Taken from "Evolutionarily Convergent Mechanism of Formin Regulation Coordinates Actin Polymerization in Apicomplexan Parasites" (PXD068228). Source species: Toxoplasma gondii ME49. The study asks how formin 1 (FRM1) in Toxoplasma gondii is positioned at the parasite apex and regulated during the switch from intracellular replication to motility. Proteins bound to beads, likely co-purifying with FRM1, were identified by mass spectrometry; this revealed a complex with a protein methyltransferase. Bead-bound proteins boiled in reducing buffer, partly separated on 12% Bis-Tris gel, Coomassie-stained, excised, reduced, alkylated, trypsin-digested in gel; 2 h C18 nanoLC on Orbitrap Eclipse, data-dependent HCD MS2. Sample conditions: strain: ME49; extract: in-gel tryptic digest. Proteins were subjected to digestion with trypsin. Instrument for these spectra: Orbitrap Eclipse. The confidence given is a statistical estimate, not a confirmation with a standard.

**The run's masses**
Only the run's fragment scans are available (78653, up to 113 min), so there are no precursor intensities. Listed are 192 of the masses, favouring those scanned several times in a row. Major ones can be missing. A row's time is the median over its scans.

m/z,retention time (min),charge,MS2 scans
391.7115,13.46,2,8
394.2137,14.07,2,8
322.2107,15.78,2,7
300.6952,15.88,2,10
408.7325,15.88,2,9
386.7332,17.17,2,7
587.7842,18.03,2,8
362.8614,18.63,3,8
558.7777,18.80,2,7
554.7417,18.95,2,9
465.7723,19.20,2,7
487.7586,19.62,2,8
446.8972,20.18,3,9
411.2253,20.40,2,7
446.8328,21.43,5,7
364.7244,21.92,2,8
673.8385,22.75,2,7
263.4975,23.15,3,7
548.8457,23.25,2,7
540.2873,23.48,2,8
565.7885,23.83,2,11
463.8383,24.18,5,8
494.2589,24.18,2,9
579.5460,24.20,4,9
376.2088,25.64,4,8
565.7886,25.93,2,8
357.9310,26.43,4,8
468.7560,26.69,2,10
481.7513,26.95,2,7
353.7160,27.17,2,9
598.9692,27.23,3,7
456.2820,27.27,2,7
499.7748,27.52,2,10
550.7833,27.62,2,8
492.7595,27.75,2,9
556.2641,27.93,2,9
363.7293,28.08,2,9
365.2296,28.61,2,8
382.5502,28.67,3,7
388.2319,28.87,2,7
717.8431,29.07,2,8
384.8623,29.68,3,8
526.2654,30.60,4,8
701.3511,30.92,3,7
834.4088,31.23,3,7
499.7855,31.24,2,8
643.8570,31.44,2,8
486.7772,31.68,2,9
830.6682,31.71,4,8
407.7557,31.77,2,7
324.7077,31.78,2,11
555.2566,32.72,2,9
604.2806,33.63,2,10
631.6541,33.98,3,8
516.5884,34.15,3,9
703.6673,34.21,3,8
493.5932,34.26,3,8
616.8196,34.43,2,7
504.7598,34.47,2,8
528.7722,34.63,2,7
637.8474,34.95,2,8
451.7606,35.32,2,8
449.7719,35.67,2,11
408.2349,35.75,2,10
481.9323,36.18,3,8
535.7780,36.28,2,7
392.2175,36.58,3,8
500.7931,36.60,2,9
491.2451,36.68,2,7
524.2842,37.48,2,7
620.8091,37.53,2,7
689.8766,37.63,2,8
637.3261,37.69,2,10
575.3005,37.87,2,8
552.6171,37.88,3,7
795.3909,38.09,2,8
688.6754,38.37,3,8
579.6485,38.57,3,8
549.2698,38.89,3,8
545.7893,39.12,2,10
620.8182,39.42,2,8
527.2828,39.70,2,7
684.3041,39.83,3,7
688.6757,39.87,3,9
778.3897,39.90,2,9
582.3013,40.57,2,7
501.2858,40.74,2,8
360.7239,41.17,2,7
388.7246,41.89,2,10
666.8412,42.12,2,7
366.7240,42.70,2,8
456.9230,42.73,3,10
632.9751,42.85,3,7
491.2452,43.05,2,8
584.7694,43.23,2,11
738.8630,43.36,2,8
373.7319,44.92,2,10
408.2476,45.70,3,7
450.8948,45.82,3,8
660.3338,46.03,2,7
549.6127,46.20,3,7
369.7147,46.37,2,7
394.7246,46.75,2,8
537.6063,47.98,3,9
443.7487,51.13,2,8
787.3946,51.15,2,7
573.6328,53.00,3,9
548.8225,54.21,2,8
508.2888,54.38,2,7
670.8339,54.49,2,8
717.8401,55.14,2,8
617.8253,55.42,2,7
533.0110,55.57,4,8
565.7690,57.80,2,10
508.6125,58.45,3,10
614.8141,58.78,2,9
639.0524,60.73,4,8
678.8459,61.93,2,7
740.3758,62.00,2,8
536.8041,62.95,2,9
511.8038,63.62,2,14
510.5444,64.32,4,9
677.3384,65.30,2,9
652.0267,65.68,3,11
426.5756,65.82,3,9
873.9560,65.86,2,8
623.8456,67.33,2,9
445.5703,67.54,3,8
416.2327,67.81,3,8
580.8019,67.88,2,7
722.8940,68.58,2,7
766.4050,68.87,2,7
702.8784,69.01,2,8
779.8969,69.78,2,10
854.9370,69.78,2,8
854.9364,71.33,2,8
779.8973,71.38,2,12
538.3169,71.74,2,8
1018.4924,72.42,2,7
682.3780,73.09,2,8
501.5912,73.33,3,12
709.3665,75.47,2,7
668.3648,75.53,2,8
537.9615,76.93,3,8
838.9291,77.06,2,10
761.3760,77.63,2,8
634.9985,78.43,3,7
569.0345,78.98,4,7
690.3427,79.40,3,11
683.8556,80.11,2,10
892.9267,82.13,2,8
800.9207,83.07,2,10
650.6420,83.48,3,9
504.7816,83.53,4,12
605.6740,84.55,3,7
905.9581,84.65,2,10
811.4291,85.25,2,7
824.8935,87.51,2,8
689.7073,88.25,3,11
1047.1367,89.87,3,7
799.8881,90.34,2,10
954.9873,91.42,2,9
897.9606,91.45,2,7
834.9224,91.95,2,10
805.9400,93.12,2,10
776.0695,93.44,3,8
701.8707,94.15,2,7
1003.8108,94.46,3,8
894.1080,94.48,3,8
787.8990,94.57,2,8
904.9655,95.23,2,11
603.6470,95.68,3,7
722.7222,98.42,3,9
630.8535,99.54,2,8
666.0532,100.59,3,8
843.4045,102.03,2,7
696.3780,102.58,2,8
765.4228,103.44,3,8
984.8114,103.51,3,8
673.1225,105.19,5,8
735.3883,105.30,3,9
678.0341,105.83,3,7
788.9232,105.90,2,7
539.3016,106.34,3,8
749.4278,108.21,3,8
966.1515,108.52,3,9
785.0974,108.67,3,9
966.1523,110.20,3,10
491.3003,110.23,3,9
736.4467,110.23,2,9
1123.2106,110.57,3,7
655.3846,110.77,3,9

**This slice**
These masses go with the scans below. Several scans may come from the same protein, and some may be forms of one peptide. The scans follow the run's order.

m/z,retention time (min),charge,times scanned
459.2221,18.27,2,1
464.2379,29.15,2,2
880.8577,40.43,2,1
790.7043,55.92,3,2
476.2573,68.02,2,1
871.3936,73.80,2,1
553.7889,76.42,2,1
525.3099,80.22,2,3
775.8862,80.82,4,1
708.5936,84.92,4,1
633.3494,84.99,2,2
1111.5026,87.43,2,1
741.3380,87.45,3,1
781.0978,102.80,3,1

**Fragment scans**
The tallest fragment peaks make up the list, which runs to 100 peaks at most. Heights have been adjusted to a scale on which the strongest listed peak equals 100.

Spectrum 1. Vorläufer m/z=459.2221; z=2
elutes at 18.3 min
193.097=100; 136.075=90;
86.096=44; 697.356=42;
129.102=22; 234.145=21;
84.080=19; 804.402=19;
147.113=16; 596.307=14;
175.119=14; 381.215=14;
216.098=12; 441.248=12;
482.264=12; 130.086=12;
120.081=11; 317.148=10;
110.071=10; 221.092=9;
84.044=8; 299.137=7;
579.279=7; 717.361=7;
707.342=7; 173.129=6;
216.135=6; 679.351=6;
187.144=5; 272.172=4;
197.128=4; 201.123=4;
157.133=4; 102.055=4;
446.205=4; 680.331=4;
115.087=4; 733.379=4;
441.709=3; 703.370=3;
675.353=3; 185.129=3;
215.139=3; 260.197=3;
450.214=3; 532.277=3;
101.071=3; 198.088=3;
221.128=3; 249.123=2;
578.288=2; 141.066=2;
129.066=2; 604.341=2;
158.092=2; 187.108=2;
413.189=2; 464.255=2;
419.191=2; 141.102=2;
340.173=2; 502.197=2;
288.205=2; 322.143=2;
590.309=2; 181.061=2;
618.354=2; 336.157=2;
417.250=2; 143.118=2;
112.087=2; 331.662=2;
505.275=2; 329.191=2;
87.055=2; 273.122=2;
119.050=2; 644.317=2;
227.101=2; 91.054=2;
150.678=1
Interpretation: GYTNTFSK
Probability: 99%
Could also be: none found
From: Cysteine repeat modular protein A (TGRH88_069420, A0A7J6K144)
Peak assignments: 147.113 is y1 +K, 234.145 is y2 +S, 381.215 is y3 +F, 482.264 is y4 +T, 596.307 is y5 +N, 697.356 is y6 +T, 221.092 is b2 +GY, 322.143 is b3 +T, 129.102 is y1-H2O, 130.086 is y1-NH3, 216.135 is y2-H2O, 464.255 is y4-H2O, 578.288 is y5-H2O, 579.279 is y5-NH3, 679.351 is y6-H2O, 680.331 is y6-NH3, 340.173 is y6-H2O^2+, 193.097 is a2, 450.214 is precursor-H2O^2+, 198.088 is int. TN-H2O, 216.098 is int. TN, 221.128 is int. TF-CO, 249.123 is int. TF, 299.137 is int. TNT-H2O, 317.148 is int. TNT, 336.157 is int. TFS, 84.080 is immonium K-NH3, 87.055 is immonium N, 120.081 is immonium F, 136.075 is immonium Y

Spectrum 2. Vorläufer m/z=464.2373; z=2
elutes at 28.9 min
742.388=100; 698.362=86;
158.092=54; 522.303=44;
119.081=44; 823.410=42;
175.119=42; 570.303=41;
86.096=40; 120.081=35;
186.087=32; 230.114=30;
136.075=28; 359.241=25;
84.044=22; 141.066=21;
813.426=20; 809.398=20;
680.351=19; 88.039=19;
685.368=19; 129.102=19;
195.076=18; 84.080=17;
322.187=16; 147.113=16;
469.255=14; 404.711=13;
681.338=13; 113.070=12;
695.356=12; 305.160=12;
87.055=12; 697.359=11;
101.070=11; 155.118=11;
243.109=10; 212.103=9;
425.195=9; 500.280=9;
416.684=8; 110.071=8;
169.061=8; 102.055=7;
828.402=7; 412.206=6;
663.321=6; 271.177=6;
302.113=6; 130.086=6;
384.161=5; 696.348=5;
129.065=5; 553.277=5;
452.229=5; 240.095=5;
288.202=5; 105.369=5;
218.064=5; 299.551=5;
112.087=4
Interpretation: TQQTFFR
Probability: 99%
Could also be: none found
From: Cysteine repeat modular protein A (TGRH88_069420, A0A7J6K144)
Peak assignments: 175.119 is y1 +R, 322.187 is y2 +F, 469.255 is y3 +F, 570.303 is y4 +T, 698.362 is y5 +Q, 230.114 is b2 +TQ, 158.092 is y1-NH3, 305.160 is y2-NH3, 452.229 is y3-NH3, 553.277 is y4-NH3, 680.351 is y5-H2O, 681.338 is y5-NH3, 809.398 is y6-NH3, 404.711 is y6-H2O^2+, 212.103 is b2-H2O, 84.044 is immonium Q-NH3, 101.070 is immonium Q, 112.087 is immonium R-NH3, 120.081 is immonium F

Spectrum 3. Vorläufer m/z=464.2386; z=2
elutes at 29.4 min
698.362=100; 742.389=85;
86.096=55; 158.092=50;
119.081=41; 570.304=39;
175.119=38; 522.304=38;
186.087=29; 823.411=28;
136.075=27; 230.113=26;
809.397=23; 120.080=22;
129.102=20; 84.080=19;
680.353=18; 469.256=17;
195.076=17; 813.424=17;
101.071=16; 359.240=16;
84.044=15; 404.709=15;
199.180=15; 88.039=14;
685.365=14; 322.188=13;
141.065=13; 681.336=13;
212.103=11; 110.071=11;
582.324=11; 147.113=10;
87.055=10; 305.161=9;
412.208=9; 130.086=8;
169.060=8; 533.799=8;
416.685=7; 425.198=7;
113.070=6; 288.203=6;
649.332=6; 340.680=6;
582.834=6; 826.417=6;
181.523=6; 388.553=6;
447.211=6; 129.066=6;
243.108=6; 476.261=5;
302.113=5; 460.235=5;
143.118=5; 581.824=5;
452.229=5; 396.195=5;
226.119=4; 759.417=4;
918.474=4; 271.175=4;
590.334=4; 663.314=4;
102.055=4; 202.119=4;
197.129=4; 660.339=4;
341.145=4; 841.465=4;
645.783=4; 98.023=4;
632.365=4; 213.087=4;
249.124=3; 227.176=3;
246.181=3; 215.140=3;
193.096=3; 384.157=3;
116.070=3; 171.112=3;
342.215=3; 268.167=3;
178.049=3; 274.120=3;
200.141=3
Same precursor as scan 2 and at about the same time. Recurring here: that scan's b2, y1, y2, y3, y4 and y5.
Interpretation: TQQTFFR
Probability: 99%
Could also be: none found
From: Cysteine repeat modular protein A (TGRH88_069420, A0A7J6K144)
Peak assignments: 175.119 is y1 +R, 322.188 is y2 +F, 469.256 is y3 +F, 570.304 is y4 +T, 698.362 is y5 +Q, 826.417 is y6 +Q, 230.113 is b2 +TQ, 158.092 is y1-NH3, 305.161 is y2-NH3, 452.229 is y3-NH3, 680.353 is y5-H2O, 681.336 is y5-NH3, 340.680 is y5-H2O^2+, 809.397 is y6-NH3, 404.709 is y6-H2O^2+, 212.103 is b2-H2O, 213.087 is b2-NH3, 341.145 is b3-NH3, 202.119 is a2, 396.195 is int. TFF, 84.044 is immonium Q-NH3, 101.071 is immonium Q, 120.080 is immonium F

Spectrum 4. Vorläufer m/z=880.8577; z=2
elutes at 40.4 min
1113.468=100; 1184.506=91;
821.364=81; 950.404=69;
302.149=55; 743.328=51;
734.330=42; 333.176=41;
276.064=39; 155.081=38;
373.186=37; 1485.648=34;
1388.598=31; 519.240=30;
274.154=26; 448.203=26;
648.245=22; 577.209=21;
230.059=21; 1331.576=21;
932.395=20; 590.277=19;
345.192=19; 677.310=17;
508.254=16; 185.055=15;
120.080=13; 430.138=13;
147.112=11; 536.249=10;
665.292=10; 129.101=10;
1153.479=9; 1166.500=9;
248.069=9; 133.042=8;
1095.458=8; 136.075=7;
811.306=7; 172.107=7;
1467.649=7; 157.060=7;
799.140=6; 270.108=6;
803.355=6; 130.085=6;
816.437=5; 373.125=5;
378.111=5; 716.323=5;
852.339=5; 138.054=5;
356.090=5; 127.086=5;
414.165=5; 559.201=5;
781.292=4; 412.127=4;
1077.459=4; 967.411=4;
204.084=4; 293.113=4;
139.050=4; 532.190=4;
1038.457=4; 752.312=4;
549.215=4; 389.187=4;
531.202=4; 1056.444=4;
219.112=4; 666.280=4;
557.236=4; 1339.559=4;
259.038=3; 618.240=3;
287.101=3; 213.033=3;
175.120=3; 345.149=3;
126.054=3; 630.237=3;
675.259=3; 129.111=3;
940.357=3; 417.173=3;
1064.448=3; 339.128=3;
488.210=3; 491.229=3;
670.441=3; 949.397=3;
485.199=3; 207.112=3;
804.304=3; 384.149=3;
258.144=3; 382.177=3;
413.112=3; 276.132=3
Interpretation: C[Carbamidomethyl]DPGFAYESGSAADGEK
Probability: 99%
Could also be: none found
From: Cysteine repeat modular protein A (TGRH88_069420, A0A7J6K144)
Peak assignments: 147.112 is y1 +K, 333.176 is y3 +GE, 448.203 is y4 +D, 519.240 is y5 +A, 590.277 is y6 +A, 677.310 is y7 +S, 734.330 is y8 +G, 821.364 is y9 +S, 950.404 is y10 +E, 1113.468 is y11 +Y, 557.236 is y11^2+, 1184.506 is y12 +A, 1331.576 is y13 +F, 1388.598 is y14 +G, 1485.648 is y15 +P, 743.328 is y15^2+, 276.064 is b2 +C[Carbamidomethyl]D, 430.138 is b4 +PG, 577.209 is b5 +F, 648.245 is b6 +A, 811.306 is b7 +Y, 940.357 is b8 +E, 129.101 is y1-H2O, 130.085 is y1-NH3, 258.144 is y2-H2O, 716.323 is y8-H2O, 803.355 is y9-H2O, 932.395 is y10-H2O, 1095.458 is y11-H2O, 1166.500 is y12-H2O, 1467.649 is y15-H2O, 412.127 is b4-H2O, 559.201 is b5-H2O, 630.237 is b6-H2O, 133.042 is a1, 248.069 is a2, 549.215 is a5, 127.086 is int. PG-CO, 155.081 is int. PG, 219.112 is int. FA, 270.108 is int. DPG, 276.132 is int. GFA, 293.113 is int. YE, 302.149 is int. PGF, 373.186 is int. PGFA, 382.177 is int. FAY, 417.173 is int. DPGF, 536.249 is int. PGFAY, 665.292 is int. PGFAYE, 120.080 is immonium F, 136.075 is immonium Y

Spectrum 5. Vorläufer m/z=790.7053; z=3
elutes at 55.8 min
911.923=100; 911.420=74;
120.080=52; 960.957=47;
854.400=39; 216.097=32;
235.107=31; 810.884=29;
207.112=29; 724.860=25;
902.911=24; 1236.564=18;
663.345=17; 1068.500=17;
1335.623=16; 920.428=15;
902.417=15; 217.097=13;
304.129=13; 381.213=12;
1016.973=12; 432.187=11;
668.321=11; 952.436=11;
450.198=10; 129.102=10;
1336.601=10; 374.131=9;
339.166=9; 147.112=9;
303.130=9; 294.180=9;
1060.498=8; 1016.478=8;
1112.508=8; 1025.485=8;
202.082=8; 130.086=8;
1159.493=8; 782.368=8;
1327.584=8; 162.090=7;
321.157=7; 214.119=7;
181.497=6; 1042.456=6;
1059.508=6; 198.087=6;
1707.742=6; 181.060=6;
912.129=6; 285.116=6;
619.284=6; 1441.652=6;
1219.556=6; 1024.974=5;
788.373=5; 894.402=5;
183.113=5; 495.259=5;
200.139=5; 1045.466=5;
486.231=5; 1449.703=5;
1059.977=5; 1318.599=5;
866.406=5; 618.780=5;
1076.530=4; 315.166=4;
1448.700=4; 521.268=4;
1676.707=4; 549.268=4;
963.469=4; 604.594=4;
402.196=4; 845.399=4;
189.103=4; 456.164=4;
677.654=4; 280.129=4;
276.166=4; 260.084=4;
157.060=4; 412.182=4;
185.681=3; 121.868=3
Interpretation: FSSQVNSGDIVC[Carbamidomethyl]RPC[Carbamidomethyl]PANSFK
Probability: 99%
Could also be: none found
From: Cysteine repeat modular protein A (TGRH88_069420, A0A7J6K144)
Peak assignments: 147.112 is y1 +K, 294.180 is y2 +F, 381.213 is y3 +S, 495.259 is y4 +N, 663.345 is y6 +PA, 920.428 is y8 +PC[Carbamidomethyl], 1076.530 is y9 +R, 1236.564 is y10 +C[Carbamidomethyl], 618.780 is y10^2+, 1335.623 is y11 +V, 668.321 is y11^2+, 1448.700 is y12 +I, 724.860 is y12^2+, 782.368 is y13^2+ +D, 810.884 is y14^2+ +G, 854.400 is y15^2+ +S, 911.420 is y16^2+ +N, 960.957 is y17^2+ +V, 1024.974 is y18^2+ +Q, 1068.500 is y19^2+ +S, 235.107 is b2 +FS, 450.198 is b4 +SQ, 549.268 is b5 +V, 1707.742 is b15, 902.911 is b16^2+ +P, 1112.508 is b20^2+, 129.102 is y1-H2O, 130.086 is y1-NH3, 902.417 is y8-H2O, 1059.508 is y9-NH3, 1318.599 is y11-NH3, 845.399 is y15-H2O^2+, 952.436 is y17-NH3^2+, 1016.478 is y18-NH3^2+, 1059.977 is y19-NH3^2+, 217.097 is b2-H2O, 304.129 is b3-H2O, 432.187 is b4-H2O, 894.402 is b16-NH3^2+, 207.112 is a2, 521.268 is a5, 198.087 is int. SQ-H2O, 202.082 is int. NS, 214.119 is int. VN, 216.097 is int. SQ, 285.116 is int. SSQ-H2O, 303.130 is int. SSQ, 315.166 is int. SQV, 374.131 is int. NSGD, 402.196 is int. SSQV, 120.080 is immonium F, 619.284 is y10^2+ 13C, 911.923 is y16^2+ 13C, 1016.973 is y18-NH3^2+ 13C, 1025.485 is y18^2+ 13C, 1449.703 is y12 13C

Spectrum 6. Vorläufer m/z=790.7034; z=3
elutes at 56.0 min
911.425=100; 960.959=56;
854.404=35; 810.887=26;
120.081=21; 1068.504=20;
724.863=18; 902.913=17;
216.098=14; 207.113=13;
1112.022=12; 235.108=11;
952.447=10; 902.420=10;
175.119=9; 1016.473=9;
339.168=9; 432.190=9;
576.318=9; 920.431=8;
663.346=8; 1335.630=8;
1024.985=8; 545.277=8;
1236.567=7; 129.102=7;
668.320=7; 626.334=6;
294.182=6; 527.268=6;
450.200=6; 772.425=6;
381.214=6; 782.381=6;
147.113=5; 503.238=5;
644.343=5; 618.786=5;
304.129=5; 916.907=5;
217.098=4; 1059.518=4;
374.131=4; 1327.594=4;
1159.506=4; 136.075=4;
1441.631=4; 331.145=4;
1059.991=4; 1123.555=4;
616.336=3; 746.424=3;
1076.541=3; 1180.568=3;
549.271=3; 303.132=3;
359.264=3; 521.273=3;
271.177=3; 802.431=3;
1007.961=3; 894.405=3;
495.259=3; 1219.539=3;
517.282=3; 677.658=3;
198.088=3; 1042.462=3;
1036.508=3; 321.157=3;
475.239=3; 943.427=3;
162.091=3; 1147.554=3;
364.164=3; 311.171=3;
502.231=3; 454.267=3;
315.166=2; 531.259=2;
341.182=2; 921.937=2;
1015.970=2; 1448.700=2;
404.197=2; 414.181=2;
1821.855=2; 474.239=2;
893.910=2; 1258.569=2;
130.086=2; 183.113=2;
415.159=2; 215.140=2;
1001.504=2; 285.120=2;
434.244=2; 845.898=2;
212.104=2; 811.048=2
Same precursor as scan 5 and at about the same time. Recurring here: scan 5's y12^2+, y13^2+, y14^2+, y15^2+, y16^2+, y17^2+, y18^2+ and y19^2+.
Interpretation: FSSQVNSGDIVC[Carbamidomethyl]RPC[Carbamidomethyl]PANSFK
Probability: 99%
Could also be: none found
From: Cysteine repeat modular protein A (TGRH88_069420, A0A7J6K144)
Peak assignments: 147.113 is y1 +K, 294.182 is y2 +F, 381.214 is y3 +S, 495.259 is y4 +N, 663.346 is y6 +PA, 920.431 is y8 +PC[Carbamidomethyl], 1076.541 is y9 +R, 1236.567 is y10 +C[Carbamidomethyl], 618.786 is y10^2+, 1335.630 is y11 +V, 668.320 is y11^2+, 724.863 is y12^2+ +I, 782.381 is y13^2+ +D, 810.887 is y14^2+ +G, 854.404 is y15^2+ +S, 1821.855 is y16 +N, 911.425 is y16^2+, 960.959 is y17^2+ +V, 1024.985 is y18^2+ +Q, 1068.504 is y19^2+ +S, 1112.022 is y20^2+ +S, 235.108 is b2 +FS, 450.200 is b4 +SQ, 549.271 is b5 +V, 902.913 is b16^2+, 129.102 is y1-H2O, 130.086 is y1-NH3, 902.420 is y8-H2O, 1219.539 is y10-NH3, 845.898 is y15-NH3^2+, 952.447 is y17-NH3^2+, 1016.473 is y18-NH3^2+, 1059.991 is y19-NH3^2+, 217.098 is b2-H2O, 304.129 is b3-H2O, 432.190 is b4-H2O, 531.259 is b5-H2O, 893.910 is b16-H2O^2+, 894.405 is b16-NH3^2+, 207.113 is a2, 521.273 is a5, 198.088 is int. SQ-H2O, 216.098 is int. SQ, 285.120 is int. SSQ-H2O, 303.132 is int. SSQ, 315.166 is int. SQV, 374.131 is int. NSGD, 120.081 is immonium F

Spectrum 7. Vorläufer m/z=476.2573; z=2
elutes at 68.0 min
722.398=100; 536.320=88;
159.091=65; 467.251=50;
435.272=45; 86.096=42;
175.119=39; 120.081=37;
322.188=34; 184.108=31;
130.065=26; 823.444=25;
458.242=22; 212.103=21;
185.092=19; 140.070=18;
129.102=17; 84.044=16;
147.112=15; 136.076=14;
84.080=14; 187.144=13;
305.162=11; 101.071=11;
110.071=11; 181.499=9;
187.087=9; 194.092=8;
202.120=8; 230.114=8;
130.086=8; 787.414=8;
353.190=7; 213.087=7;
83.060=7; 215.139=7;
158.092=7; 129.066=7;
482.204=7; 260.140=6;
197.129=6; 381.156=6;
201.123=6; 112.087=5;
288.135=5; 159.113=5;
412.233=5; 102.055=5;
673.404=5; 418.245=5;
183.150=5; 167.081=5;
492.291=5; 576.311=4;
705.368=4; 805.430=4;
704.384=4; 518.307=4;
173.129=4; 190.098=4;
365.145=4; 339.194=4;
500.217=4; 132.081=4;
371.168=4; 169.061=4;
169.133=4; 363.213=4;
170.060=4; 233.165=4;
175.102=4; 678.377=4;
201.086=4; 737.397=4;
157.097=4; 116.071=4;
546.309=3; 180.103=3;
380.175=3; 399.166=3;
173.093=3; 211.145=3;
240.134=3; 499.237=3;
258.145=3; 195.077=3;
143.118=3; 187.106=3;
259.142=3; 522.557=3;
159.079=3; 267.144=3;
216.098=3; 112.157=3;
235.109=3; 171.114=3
Interpretation: QTWTLFR
Probability: 99%
Could also be: none found
From: Cysteine repeat modular protein A (TGRH88_069420, A0A7J6K144)
Peak assignments: 175.119 is y1 +R, 322.188 is y2 +F, 435.272 is y3 +L, 536.320 is y4 +T, 722.398 is y5 +W, 823.444 is y6 +T, 230.114 is b2 +QT, 158.092 is y1-NH3, 305.162 is y2-NH3, 418.245 is y3-NH3, 518.307 is y4-H2O, 704.384 is y5-H2O, 705.368 is y5-NH3, 353.190 is y5-NH3^2+, 805.430 is y6-H2O, 212.103 is b2-H2O, 213.087 is b2-NH3, 399.166 is b3-NH3, 500.217 is b4-NH3, 101.071 is a1, 202.120 is a2, 467.251 is precursor-H2O^2+, 187.144 is int. TL-CO, 197.129 is int. TL-H2O, 215.139 is int. TL, 260.140 is int. TW-CO, 288.135 is int. TW, 84.044 is immonium Q-NH3, 86.096 is immonium L/I, 112.087 is immonium R-NH3, 120.081 is immonium F, 159.091 is immonium W

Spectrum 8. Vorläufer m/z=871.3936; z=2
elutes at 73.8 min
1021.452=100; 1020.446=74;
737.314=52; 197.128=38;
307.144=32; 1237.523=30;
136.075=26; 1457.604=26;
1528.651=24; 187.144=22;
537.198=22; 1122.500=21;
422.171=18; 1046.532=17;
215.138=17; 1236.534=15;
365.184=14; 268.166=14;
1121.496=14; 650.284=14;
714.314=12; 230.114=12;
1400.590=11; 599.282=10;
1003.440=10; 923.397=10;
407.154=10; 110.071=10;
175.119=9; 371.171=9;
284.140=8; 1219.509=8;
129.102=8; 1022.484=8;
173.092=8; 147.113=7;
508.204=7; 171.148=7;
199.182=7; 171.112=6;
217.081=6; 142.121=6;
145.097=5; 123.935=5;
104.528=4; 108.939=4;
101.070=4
Interpretation: ITAGYDTPWSLDDC[Carbamidomethyl]K
Probability: 99%
Could also be: none found
From: Cysteine repeat modular protein A (TGRH88_069420, A0A7J6K144)
Peak assignments: 147.113 is y1 +K, 307.144 is y2 +C[Carbamidomethyl], 422.171 is y3 +D, 537.198 is y4 +D, 650.284 is y5 +L, 737.314 is y6 +S, 923.397 is y7 +W, 1020.446 is y8 +P, 1121.496 is y9 +T, 1236.534 is y10 +D, 215.138 is b2 +IT, 129.102 is y1-H2O, 197.128 is b2-H2O, 268.166 is b3-H2O, 187.144 is a2, 145.097 is int. TA-CO, 173.092 is int. TA, 217.081 is int. DT, 230.114 is int. TAG, 284.140 is int. PW, 371.171 is int. PWS, 407.154 is int. AGYD, 599.282 is int. PWSLD, 714.314 is int. PWSLDD, 136.075 is immonium Y

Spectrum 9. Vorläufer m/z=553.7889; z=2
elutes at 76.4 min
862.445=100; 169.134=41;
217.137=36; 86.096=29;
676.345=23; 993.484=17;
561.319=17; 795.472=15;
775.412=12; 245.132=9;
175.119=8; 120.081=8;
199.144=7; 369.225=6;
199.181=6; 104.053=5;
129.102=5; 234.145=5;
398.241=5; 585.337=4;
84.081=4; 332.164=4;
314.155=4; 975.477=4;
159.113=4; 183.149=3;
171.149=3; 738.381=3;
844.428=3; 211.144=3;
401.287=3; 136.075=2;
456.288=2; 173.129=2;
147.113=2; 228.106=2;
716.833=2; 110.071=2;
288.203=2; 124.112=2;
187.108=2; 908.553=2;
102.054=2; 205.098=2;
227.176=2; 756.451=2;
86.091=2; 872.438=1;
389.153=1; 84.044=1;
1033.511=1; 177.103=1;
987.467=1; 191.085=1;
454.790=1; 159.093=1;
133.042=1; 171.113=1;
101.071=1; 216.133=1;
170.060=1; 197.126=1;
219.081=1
Interpretation: LMSVDC[Carbamidomethyl]LLR
Probability: 99%
Could also be: none found
From: Cysteine repeat modular protein A (TGRH88_069420, A0A7J6K144)
Peak assignments: 175.119 is y1 +R, 288.203 is y2 +L, 401.287 is y3 +L, 561.319 is y4 +C[Carbamidomethyl], 676.345 is y5 +D, 775.412 is y6 +V, 862.445 is y7 +S, 993.484 is y8 +M, 245.132 is b2 +LM, 332.164 is b3 +S, 844.428 is y7-H2O, 975.477 is y8-H2O, 314.155 is b3-H2O, 217.137 is a2, 159.113 is int. SV-CO, 187.108 is int. SV, 191.085 is int. MS-CO, 199.181 is int. LL-CO, 219.081 is int. MS, 227.176 is int. LL, 86.096 is immonium L/I, 104.053 is immonium M, 133.042 is immonium C(cam)

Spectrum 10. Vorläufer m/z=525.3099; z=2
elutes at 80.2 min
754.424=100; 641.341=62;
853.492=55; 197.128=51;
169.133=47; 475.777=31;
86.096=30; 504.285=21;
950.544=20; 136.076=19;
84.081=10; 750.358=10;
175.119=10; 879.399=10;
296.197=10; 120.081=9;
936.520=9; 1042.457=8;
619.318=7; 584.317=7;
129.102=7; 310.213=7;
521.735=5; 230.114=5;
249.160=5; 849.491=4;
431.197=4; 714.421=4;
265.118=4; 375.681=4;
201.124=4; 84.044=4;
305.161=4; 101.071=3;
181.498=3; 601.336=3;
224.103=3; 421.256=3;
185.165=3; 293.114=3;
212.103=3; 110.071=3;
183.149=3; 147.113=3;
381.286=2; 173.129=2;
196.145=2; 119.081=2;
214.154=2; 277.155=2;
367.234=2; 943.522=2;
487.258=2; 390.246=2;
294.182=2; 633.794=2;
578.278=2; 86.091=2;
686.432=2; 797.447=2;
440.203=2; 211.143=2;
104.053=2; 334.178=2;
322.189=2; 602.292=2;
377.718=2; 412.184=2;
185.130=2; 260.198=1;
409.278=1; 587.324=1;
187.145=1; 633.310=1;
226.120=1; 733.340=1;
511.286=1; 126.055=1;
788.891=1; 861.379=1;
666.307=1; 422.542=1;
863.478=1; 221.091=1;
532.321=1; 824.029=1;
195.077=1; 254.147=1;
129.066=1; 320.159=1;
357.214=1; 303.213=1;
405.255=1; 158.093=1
Interpretation: VPVIGYVFR
Probability: 99%
Could also be: none found
From: Cysteine repeat modular protein A (TGRH88_069420, A0A7J6K144)
Peak assignments: 175.119 is y1 +R, 322.189 is y2 +F, 421.256 is y3 +V, 584.317 is y4 +Y, 641.341 is y5 +G, 754.424 is y6 +I, 377.718 is y6^2+, 853.492 is y7 +V, 950.544 is y8 +P, 475.777 is y8^2+, 197.128 is b2 +VP, 296.197 is b3 +V, 409.278 is b4 +I, 158.093 is y1-NH3, 305.161 is y2-NH3, 169.133 is a2, 381.286 is a4, 221.091 is int. GY, 310.213 is int. PVI, 320.159 is int. GYV, 334.178 is int. IGY, 367.234 is int. PVIG, 86.096 is immonium L/I, 120.081 is immonium F, 136.076 is immonium Y

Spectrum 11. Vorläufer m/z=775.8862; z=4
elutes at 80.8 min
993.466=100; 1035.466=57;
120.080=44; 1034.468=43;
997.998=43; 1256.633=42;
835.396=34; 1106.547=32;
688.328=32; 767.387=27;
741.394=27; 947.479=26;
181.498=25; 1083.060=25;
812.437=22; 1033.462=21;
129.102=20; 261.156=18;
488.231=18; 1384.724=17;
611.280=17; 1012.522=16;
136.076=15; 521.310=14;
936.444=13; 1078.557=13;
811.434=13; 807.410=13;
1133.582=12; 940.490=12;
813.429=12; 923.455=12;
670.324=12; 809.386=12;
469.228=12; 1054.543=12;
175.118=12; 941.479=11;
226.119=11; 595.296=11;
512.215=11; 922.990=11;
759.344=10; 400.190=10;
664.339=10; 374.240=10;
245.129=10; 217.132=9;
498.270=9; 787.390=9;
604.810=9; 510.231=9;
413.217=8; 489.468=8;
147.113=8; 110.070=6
Interpretation: LREDSSFTGITSADHVKPFAEAGYFLNK
Probability: 90%
Could also be: none found
From: Cysteine repeat modular protein A (TGRH88_069420, A0A7J6K144)
Peak assignments: 147.113 is y1 +K, 261.156 is y2 +N, 374.240 is y3 +L, 521.310 is y4 +F, 741.394 is y6 +GY, 812.437 is y7 +A, 941.479 is y8 +E, 1012.522 is y9 +A, 1256.633 is y11 +PF, 1384.724 is y12 +K, 947.479 is y17^2+, 997.998 is y18^2+ +T, 1054.543 is y19^2+ +I, 1083.060 is y20^2+ +G, 1133.582 is y21^2+ +T, 688.328 is b6, 835.396 is b7 +F, 936.444 is b8 +T, 993.466 is b9 +G, 1106.547 is b10 +I, 809.386 is b15^2+, 787.390 is b22^3+, 129.102 is y1-H2O, 923.455 is y8-H2O, 670.324 is b6-H2O, 488.231 is b9-H2O^2+, 595.296 is b11-H2O^2+, 1078.557 is a10, 217.132 is int. PF-CO, 245.129 is int. PF, 110.070 is immonium H, 120.080 is immonium F, 136.076 is immonium Y

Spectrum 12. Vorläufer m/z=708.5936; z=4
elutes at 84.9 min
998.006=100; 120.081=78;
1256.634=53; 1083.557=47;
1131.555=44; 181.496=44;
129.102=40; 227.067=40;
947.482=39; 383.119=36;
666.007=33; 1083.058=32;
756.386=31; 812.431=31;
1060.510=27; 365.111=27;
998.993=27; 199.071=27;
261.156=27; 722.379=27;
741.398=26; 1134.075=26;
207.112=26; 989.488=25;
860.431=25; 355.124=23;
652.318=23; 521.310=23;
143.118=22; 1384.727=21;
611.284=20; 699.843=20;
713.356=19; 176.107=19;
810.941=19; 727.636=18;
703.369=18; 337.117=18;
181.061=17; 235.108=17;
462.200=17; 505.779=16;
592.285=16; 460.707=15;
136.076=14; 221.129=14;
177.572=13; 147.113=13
Compared with scan 11, the neutral mass is about 269.17 Da lighter. The peaks in common include scan 11's y4, y6, y7, y11, y12, y17^2+, y18^2+ and y20^2+.
Interpretation: EDSSFTGITSADHVKPFAEAGYFLNK
Probability: 90%
Could also be: none found
From: Cysteine repeat modular protein A (TGRH88_069420, A0A7J6K144)
Peak assignments: 147.113 is y1 +K, 261.156 is y2 +N, 521.310 is y4 +FL, 741.398 is y6 +GY, 812.431 is y7 +A, 1256.634 is y11, 1384.727 is y12 +K, 810.941 is y14^2+ +HV, 947.482 is y17^2+ +SAD, 998.006 is y18^2+ +T, 703.369 is y19^3+ +I, 1083.058 is y20^2+ +G, 722.379 is y20^3+, 129.102 is y1-H2O, 989.488 is y18-NH3^2+, 227.067 is b2-H2O, 207.112 is int. SF-CO, 235.108 is int. SF, 120.081 is immonium F, 136.076 is immonium Y, 1083.557 is y20^2+ 13C

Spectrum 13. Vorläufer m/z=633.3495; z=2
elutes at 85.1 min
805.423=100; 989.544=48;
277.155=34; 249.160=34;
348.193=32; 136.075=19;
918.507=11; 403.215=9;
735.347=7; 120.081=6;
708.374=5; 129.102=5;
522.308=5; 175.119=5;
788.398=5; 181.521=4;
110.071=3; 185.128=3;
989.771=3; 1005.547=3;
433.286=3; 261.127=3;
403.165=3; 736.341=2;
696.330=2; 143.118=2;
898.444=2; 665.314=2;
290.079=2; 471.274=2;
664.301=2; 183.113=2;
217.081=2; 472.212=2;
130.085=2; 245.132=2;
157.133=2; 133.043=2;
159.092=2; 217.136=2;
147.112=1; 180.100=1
Interpretation: YIALPGESIFR
Probability: 99%
Could also be: none found
From: Cysteine repeat modular protein A (TGRH88_069420, A0A7J6K144)
Peak assignments: 175.119 is y1 +R, 522.308 is y4 +SIF, 708.374 is y6 +GE, 805.423 is y7 +P, 403.215 is y7^2+, 918.507 is y8 +L, 989.544 is y9 +A, 277.155 is b2 +YI, 348.193 is b3 +A, 788.398 is y7-NH3, 249.160 is a2, 157.133 is int. IA-CO, 185.128 is int. IA, 217.081 is int. ES, 120.081 is immonium F, 136.075 is immonium Y

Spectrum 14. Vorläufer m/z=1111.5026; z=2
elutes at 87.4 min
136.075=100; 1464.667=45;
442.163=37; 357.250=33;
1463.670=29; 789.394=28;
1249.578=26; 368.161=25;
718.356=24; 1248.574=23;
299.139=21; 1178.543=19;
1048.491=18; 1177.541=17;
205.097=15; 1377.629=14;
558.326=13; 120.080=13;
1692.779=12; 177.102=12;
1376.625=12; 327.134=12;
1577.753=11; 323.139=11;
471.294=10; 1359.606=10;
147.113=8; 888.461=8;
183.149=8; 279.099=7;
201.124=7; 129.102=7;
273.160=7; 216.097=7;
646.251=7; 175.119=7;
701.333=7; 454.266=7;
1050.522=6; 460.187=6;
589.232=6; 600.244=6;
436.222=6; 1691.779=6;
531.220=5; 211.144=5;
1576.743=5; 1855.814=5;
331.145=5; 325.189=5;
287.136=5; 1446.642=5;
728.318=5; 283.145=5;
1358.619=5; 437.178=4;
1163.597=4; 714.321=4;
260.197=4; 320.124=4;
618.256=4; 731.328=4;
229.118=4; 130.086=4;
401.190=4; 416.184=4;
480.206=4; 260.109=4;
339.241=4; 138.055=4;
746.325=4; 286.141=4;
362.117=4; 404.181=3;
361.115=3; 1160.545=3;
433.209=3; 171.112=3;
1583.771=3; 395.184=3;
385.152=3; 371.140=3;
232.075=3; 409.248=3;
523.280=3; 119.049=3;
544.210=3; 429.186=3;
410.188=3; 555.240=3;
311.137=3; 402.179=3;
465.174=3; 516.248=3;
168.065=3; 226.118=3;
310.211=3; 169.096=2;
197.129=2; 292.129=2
Interpretation: GFYYDISQAEC[Carbamidomethyl]VAC[Carbamidomethyl]SNPLK
Probability: 99%
Could also be: none found
From: Cysteine repeat modular protein A (TGRH88_069420, A0A7J6K144)
Peak assignments: 147.113 is y1 +K, 260.197 is y2 +L, 357.250 is y3 +P, 471.294 is y4 +N, 558.326 is y5 +S, 718.356 is y6 +C[Carbamidomethyl], 789.394 is y7 +A, 888.461 is y8 +V, 1048.491 is y9 +C[Carbamidomethyl], 1177.541 is y10 +E, 1248.574 is y11 +A, 1376.625 is y12 +Q, 1463.670 is y13 +S, 1576.743 is y14 +I, 1691.779 is y15 +D, 205.097 is b2 +GF, 368.161 is b3 +Y, 531.220 is b4 +Y, 646.251 is b5 +D, 129.102 is y1-H2O, 130.086 is y1-NH3, 339.241 is y3-H2O, 454.266 is y4-NH3, 701.333 is y6-NH3, 1358.619 is y12-H2O, 1359.606 is y12-NH3, 1446.642 is y13-NH3, 177.102 is a2, 618.256 is a5, 171.112 is int. VA, 183.149 is int. PL-CO, 201.124 is int. IS, 211.144 is int. PL, 216.097 is int. SQ, 229.118 is int. DI, 232.075 is int. AC[Carbamidomethyl], 260.109 is int. C[Carbamidomethyl]V, 279.099 is int. YD, 283.145 is int. FY-CO, 287.136 is int. SQA, 299.139 is int. YY-CO, 311.137 is int. FY, 325.189 is int. NPL, 327.134 is int. YY, 331.145 is int. C[Carbamidomethyl]VA, 361.115 is int. AEC[Carbamidomethyl], 442.163 is int. YYD, 460.187 is int. AEC[Carbamidomethyl]V, 589.232 is int. FYYD, 120.080 is immonium F, 136.075 is immonium Y, 1178.543 is y10 13C, 1249.578 is y11 13C, 1377.629 is y12 13C, 1464.667 is y13 13C

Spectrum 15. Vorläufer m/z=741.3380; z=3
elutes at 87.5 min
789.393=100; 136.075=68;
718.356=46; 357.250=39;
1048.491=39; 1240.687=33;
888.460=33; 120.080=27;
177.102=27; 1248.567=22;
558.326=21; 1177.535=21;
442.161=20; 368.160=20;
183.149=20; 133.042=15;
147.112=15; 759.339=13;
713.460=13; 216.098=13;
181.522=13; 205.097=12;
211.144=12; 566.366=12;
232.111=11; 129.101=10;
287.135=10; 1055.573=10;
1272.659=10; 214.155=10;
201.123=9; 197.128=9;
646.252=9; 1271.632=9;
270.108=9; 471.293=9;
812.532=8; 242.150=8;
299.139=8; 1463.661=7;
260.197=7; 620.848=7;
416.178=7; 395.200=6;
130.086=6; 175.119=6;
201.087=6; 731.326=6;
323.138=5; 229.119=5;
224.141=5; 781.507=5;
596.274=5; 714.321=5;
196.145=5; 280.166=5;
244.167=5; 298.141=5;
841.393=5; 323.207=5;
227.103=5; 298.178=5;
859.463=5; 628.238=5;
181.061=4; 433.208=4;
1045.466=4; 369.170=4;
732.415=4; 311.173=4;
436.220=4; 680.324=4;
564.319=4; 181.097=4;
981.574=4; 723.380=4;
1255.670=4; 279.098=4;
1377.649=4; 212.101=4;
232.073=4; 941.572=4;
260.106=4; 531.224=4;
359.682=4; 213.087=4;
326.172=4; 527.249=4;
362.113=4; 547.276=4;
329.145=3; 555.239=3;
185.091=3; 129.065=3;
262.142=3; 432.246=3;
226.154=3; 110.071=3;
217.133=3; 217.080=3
Same neutral mass as scan 14, in a different charge state and at about the same time. Shared peaks include scan 14's y5, y6, y7, y8, y9, y10, y11 and y13.
Interpretation: GFYYDISQAEC[Carbamidomethyl]VAC[Carbamidomethyl]SNPLK
Probability: 99%
Could also be: none found
From: Cysteine repeat modular protein A (TGRH88_069420, A0A7J6K144)
Peak assignments: 147.112 is y1 +K, 260.197 is y2 +L, 357.250 is y3 +P, 471.293 is y4 +N, 558.326 is y5 +S, 718.356 is y6 +C[Carbamidomethyl], 359.682 is y6^2+, 789.393 is y7 +A, 395.200 is y7^2+, 888.460 is y8 +V, 1048.491 is y9 +C[Carbamidomethyl], 1177.535 is y10 +E, 1248.567 is y11 +A, 1463.661 is y13 +SQ, 205.097 is b2 +GF, 368.160 is b3 +Y, 531.224 is b4 +Y, 646.252 is b5 +D, 759.339 is b6 +I, 1045.466 is b9 +SQA, 129.101 is y1-H2O, 130.086 is y1-NH3, 436.220 is y8-NH3^2+, 628.238 is b5-H2O, 177.102 is a2, 183.149 is int. PL-CO, 201.087 is int. AE, 201.123 is int. IS, 211.144 is int. PL, 212.101 is int. NP, 216.098 is int. SQ, 229.119 is int. DI, 232.073 is int. AC[Carbamidomethyl], 232.111 is int. C[Carbamidomethyl]V-CO, 260.106 is int. C[Carbamidomethyl]V, 279.098 is int. YD, 287.135 is int. SQA, 329.145 is int. QAE, 362.113 is int. C[Carbamidomethyl]SN, 416.178 is int. SQAE, 442.161 is int. YYD, 120.080 is immonium F, 133.042 is immonium C(cam), 136.075 is immonium Y

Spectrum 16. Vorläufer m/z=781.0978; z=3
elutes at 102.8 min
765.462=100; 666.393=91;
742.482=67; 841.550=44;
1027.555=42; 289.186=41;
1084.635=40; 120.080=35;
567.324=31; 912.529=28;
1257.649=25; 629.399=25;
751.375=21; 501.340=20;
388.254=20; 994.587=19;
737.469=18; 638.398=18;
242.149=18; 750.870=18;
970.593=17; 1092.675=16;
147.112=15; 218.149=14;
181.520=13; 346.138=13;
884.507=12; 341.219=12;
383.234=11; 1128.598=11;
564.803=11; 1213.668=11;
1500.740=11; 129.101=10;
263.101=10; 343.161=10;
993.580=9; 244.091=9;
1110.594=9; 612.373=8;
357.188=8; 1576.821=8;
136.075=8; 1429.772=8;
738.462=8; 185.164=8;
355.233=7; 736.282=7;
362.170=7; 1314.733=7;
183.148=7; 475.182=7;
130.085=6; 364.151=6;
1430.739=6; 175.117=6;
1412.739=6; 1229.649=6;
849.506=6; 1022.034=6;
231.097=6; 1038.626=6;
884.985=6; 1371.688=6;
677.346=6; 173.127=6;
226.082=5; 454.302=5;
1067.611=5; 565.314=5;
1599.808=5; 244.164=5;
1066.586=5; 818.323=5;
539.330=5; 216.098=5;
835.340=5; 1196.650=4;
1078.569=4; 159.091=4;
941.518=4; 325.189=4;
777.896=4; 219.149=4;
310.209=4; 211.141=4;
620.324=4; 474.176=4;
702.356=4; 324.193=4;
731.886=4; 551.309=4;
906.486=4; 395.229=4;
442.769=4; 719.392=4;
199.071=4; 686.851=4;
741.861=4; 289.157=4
Interpretation: AREPIVVFDTENEVIQLVAAK
Probability: 99%
Could also be: none found
From: Cysteine repeat modular protein A (TGRH88_069420, A0A7J6K144)
Peak assignments: 147.112 is y1 +K, 218.149 is y2 +A, 289.186 is y3 +A, 388.254 is y4 +V, 501.340 is y5 +L, 629.399 is y6 +Q, 742.482 is y7 +I, 841.550 is y8 +V, 970.593 is y9 +E, 1084.635 is y10 +N, 1213.668 is y11 +E, 1314.733 is y12 +T, 1576.821 is y14 +FD, 357.188 is b3 +ARE, 567.324 is b5 +PI, 666.393 is b6 +V, 765.462 is b7 +V, 383.234 is b7^2+, 912.529 is b8 +F, 1027.555 is b9 +D, 1128.598 is b10 +T, 564.803 is b10^2+, 1257.649 is b11 +E, 1371.688 is b12 +N, 1500.740 is b13 +E, 750.870 is b13^2+, 1599.808 is b14 +V, 129.101 is y1-H2O, 130.085 is y1-NH3, 612.373 is y6-NH3, 1067.611 is y10-NH3, 1196.650 is y11-NH3, 1412.739 is y13-NH3, 325.189 is b6-NH3^2+, 1110.594 is b10-H2O, 620.324 is b11-H2O^2+, 677.346 is b12-H2O^2+, 741.861 is b13-H2O^2+, 539.330 is a5, 638.398 is a6, 737.469 is a7, 1229.649 is a11, 216.098 is int. EN-CO, 226.082 is int. EN-H2O, 231.097 is int. TE, 242.149 is int. IQ, 244.091 is int. EN, 263.101 is int. FD, 341.219 is int. VIQ, 343.161 is int. NEV, 346.138 is int. FDT-H2O, 355.233 is int. IQL, 362.170 is int. VFD, 364.151 is int. FDT, 454.302 is int. VIQL, 120.080 is immonium F, 751.375 is b13^2+ 13C

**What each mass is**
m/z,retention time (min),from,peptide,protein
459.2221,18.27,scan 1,GYTNTFSK,TGRH88_069420
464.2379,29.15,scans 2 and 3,TQQTFFR,TGRH88_069420
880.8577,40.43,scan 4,C[Carbamidomethyl]DPGFAYESGSAADGEK,TGRH88_069420
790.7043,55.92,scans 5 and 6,FSSQVNSGDIVC[Carbamidomethyl]RPC[Carbamidomethyl]PANSFK,TGRH88_069420
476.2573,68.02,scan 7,QTWTLFR,TGRH88_069420
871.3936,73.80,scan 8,ITAGYDTPWSLDDC[Carbamidomethyl]K,TGRH88_069420
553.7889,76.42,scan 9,LMSVDC[Carbamidomethyl]LLR,TGRH88_069420
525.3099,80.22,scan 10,VPVIGYVFR,TGRH88_069420
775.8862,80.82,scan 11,LREDSSFTGITSADHVKPFAEAGYFLNK,TGRH88_069420
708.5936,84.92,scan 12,EDSSFTGITSADHVKPFAEAGYFLNK,TGRH88_069420
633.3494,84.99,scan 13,YIALPGESIFR,TGRH88_069420
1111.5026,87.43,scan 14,GFYYDISQAEC[Carbamidomethyl]VAC[Carbamidomethyl]SNPLK,TGRH88_069420
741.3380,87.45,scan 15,GFYYDISQAEC[Carbamidomethyl]VAC[Carbamidomethyl]SNPLK,TGRH88_069420
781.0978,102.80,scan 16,AREPIVVFDTENEVIQLVAAK,TGRH88_069420

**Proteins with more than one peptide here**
- Scans 1, 2, 3, 4, 5, 6, 7, 8, 9, 10, 11, 12, 13, 14, 15 and 16: 13 peptides of Cysteine repeat modular protein A (TGRH88_069420, A0A7J6K144). These scans cover residues 1933-1953, 1986-2004, 2038-2069, 2142-2169, 2212-2219, 2315-2323, 2408-2418, 2660-2675, 2686-2706 and 2708-2714 of its 3133 residues.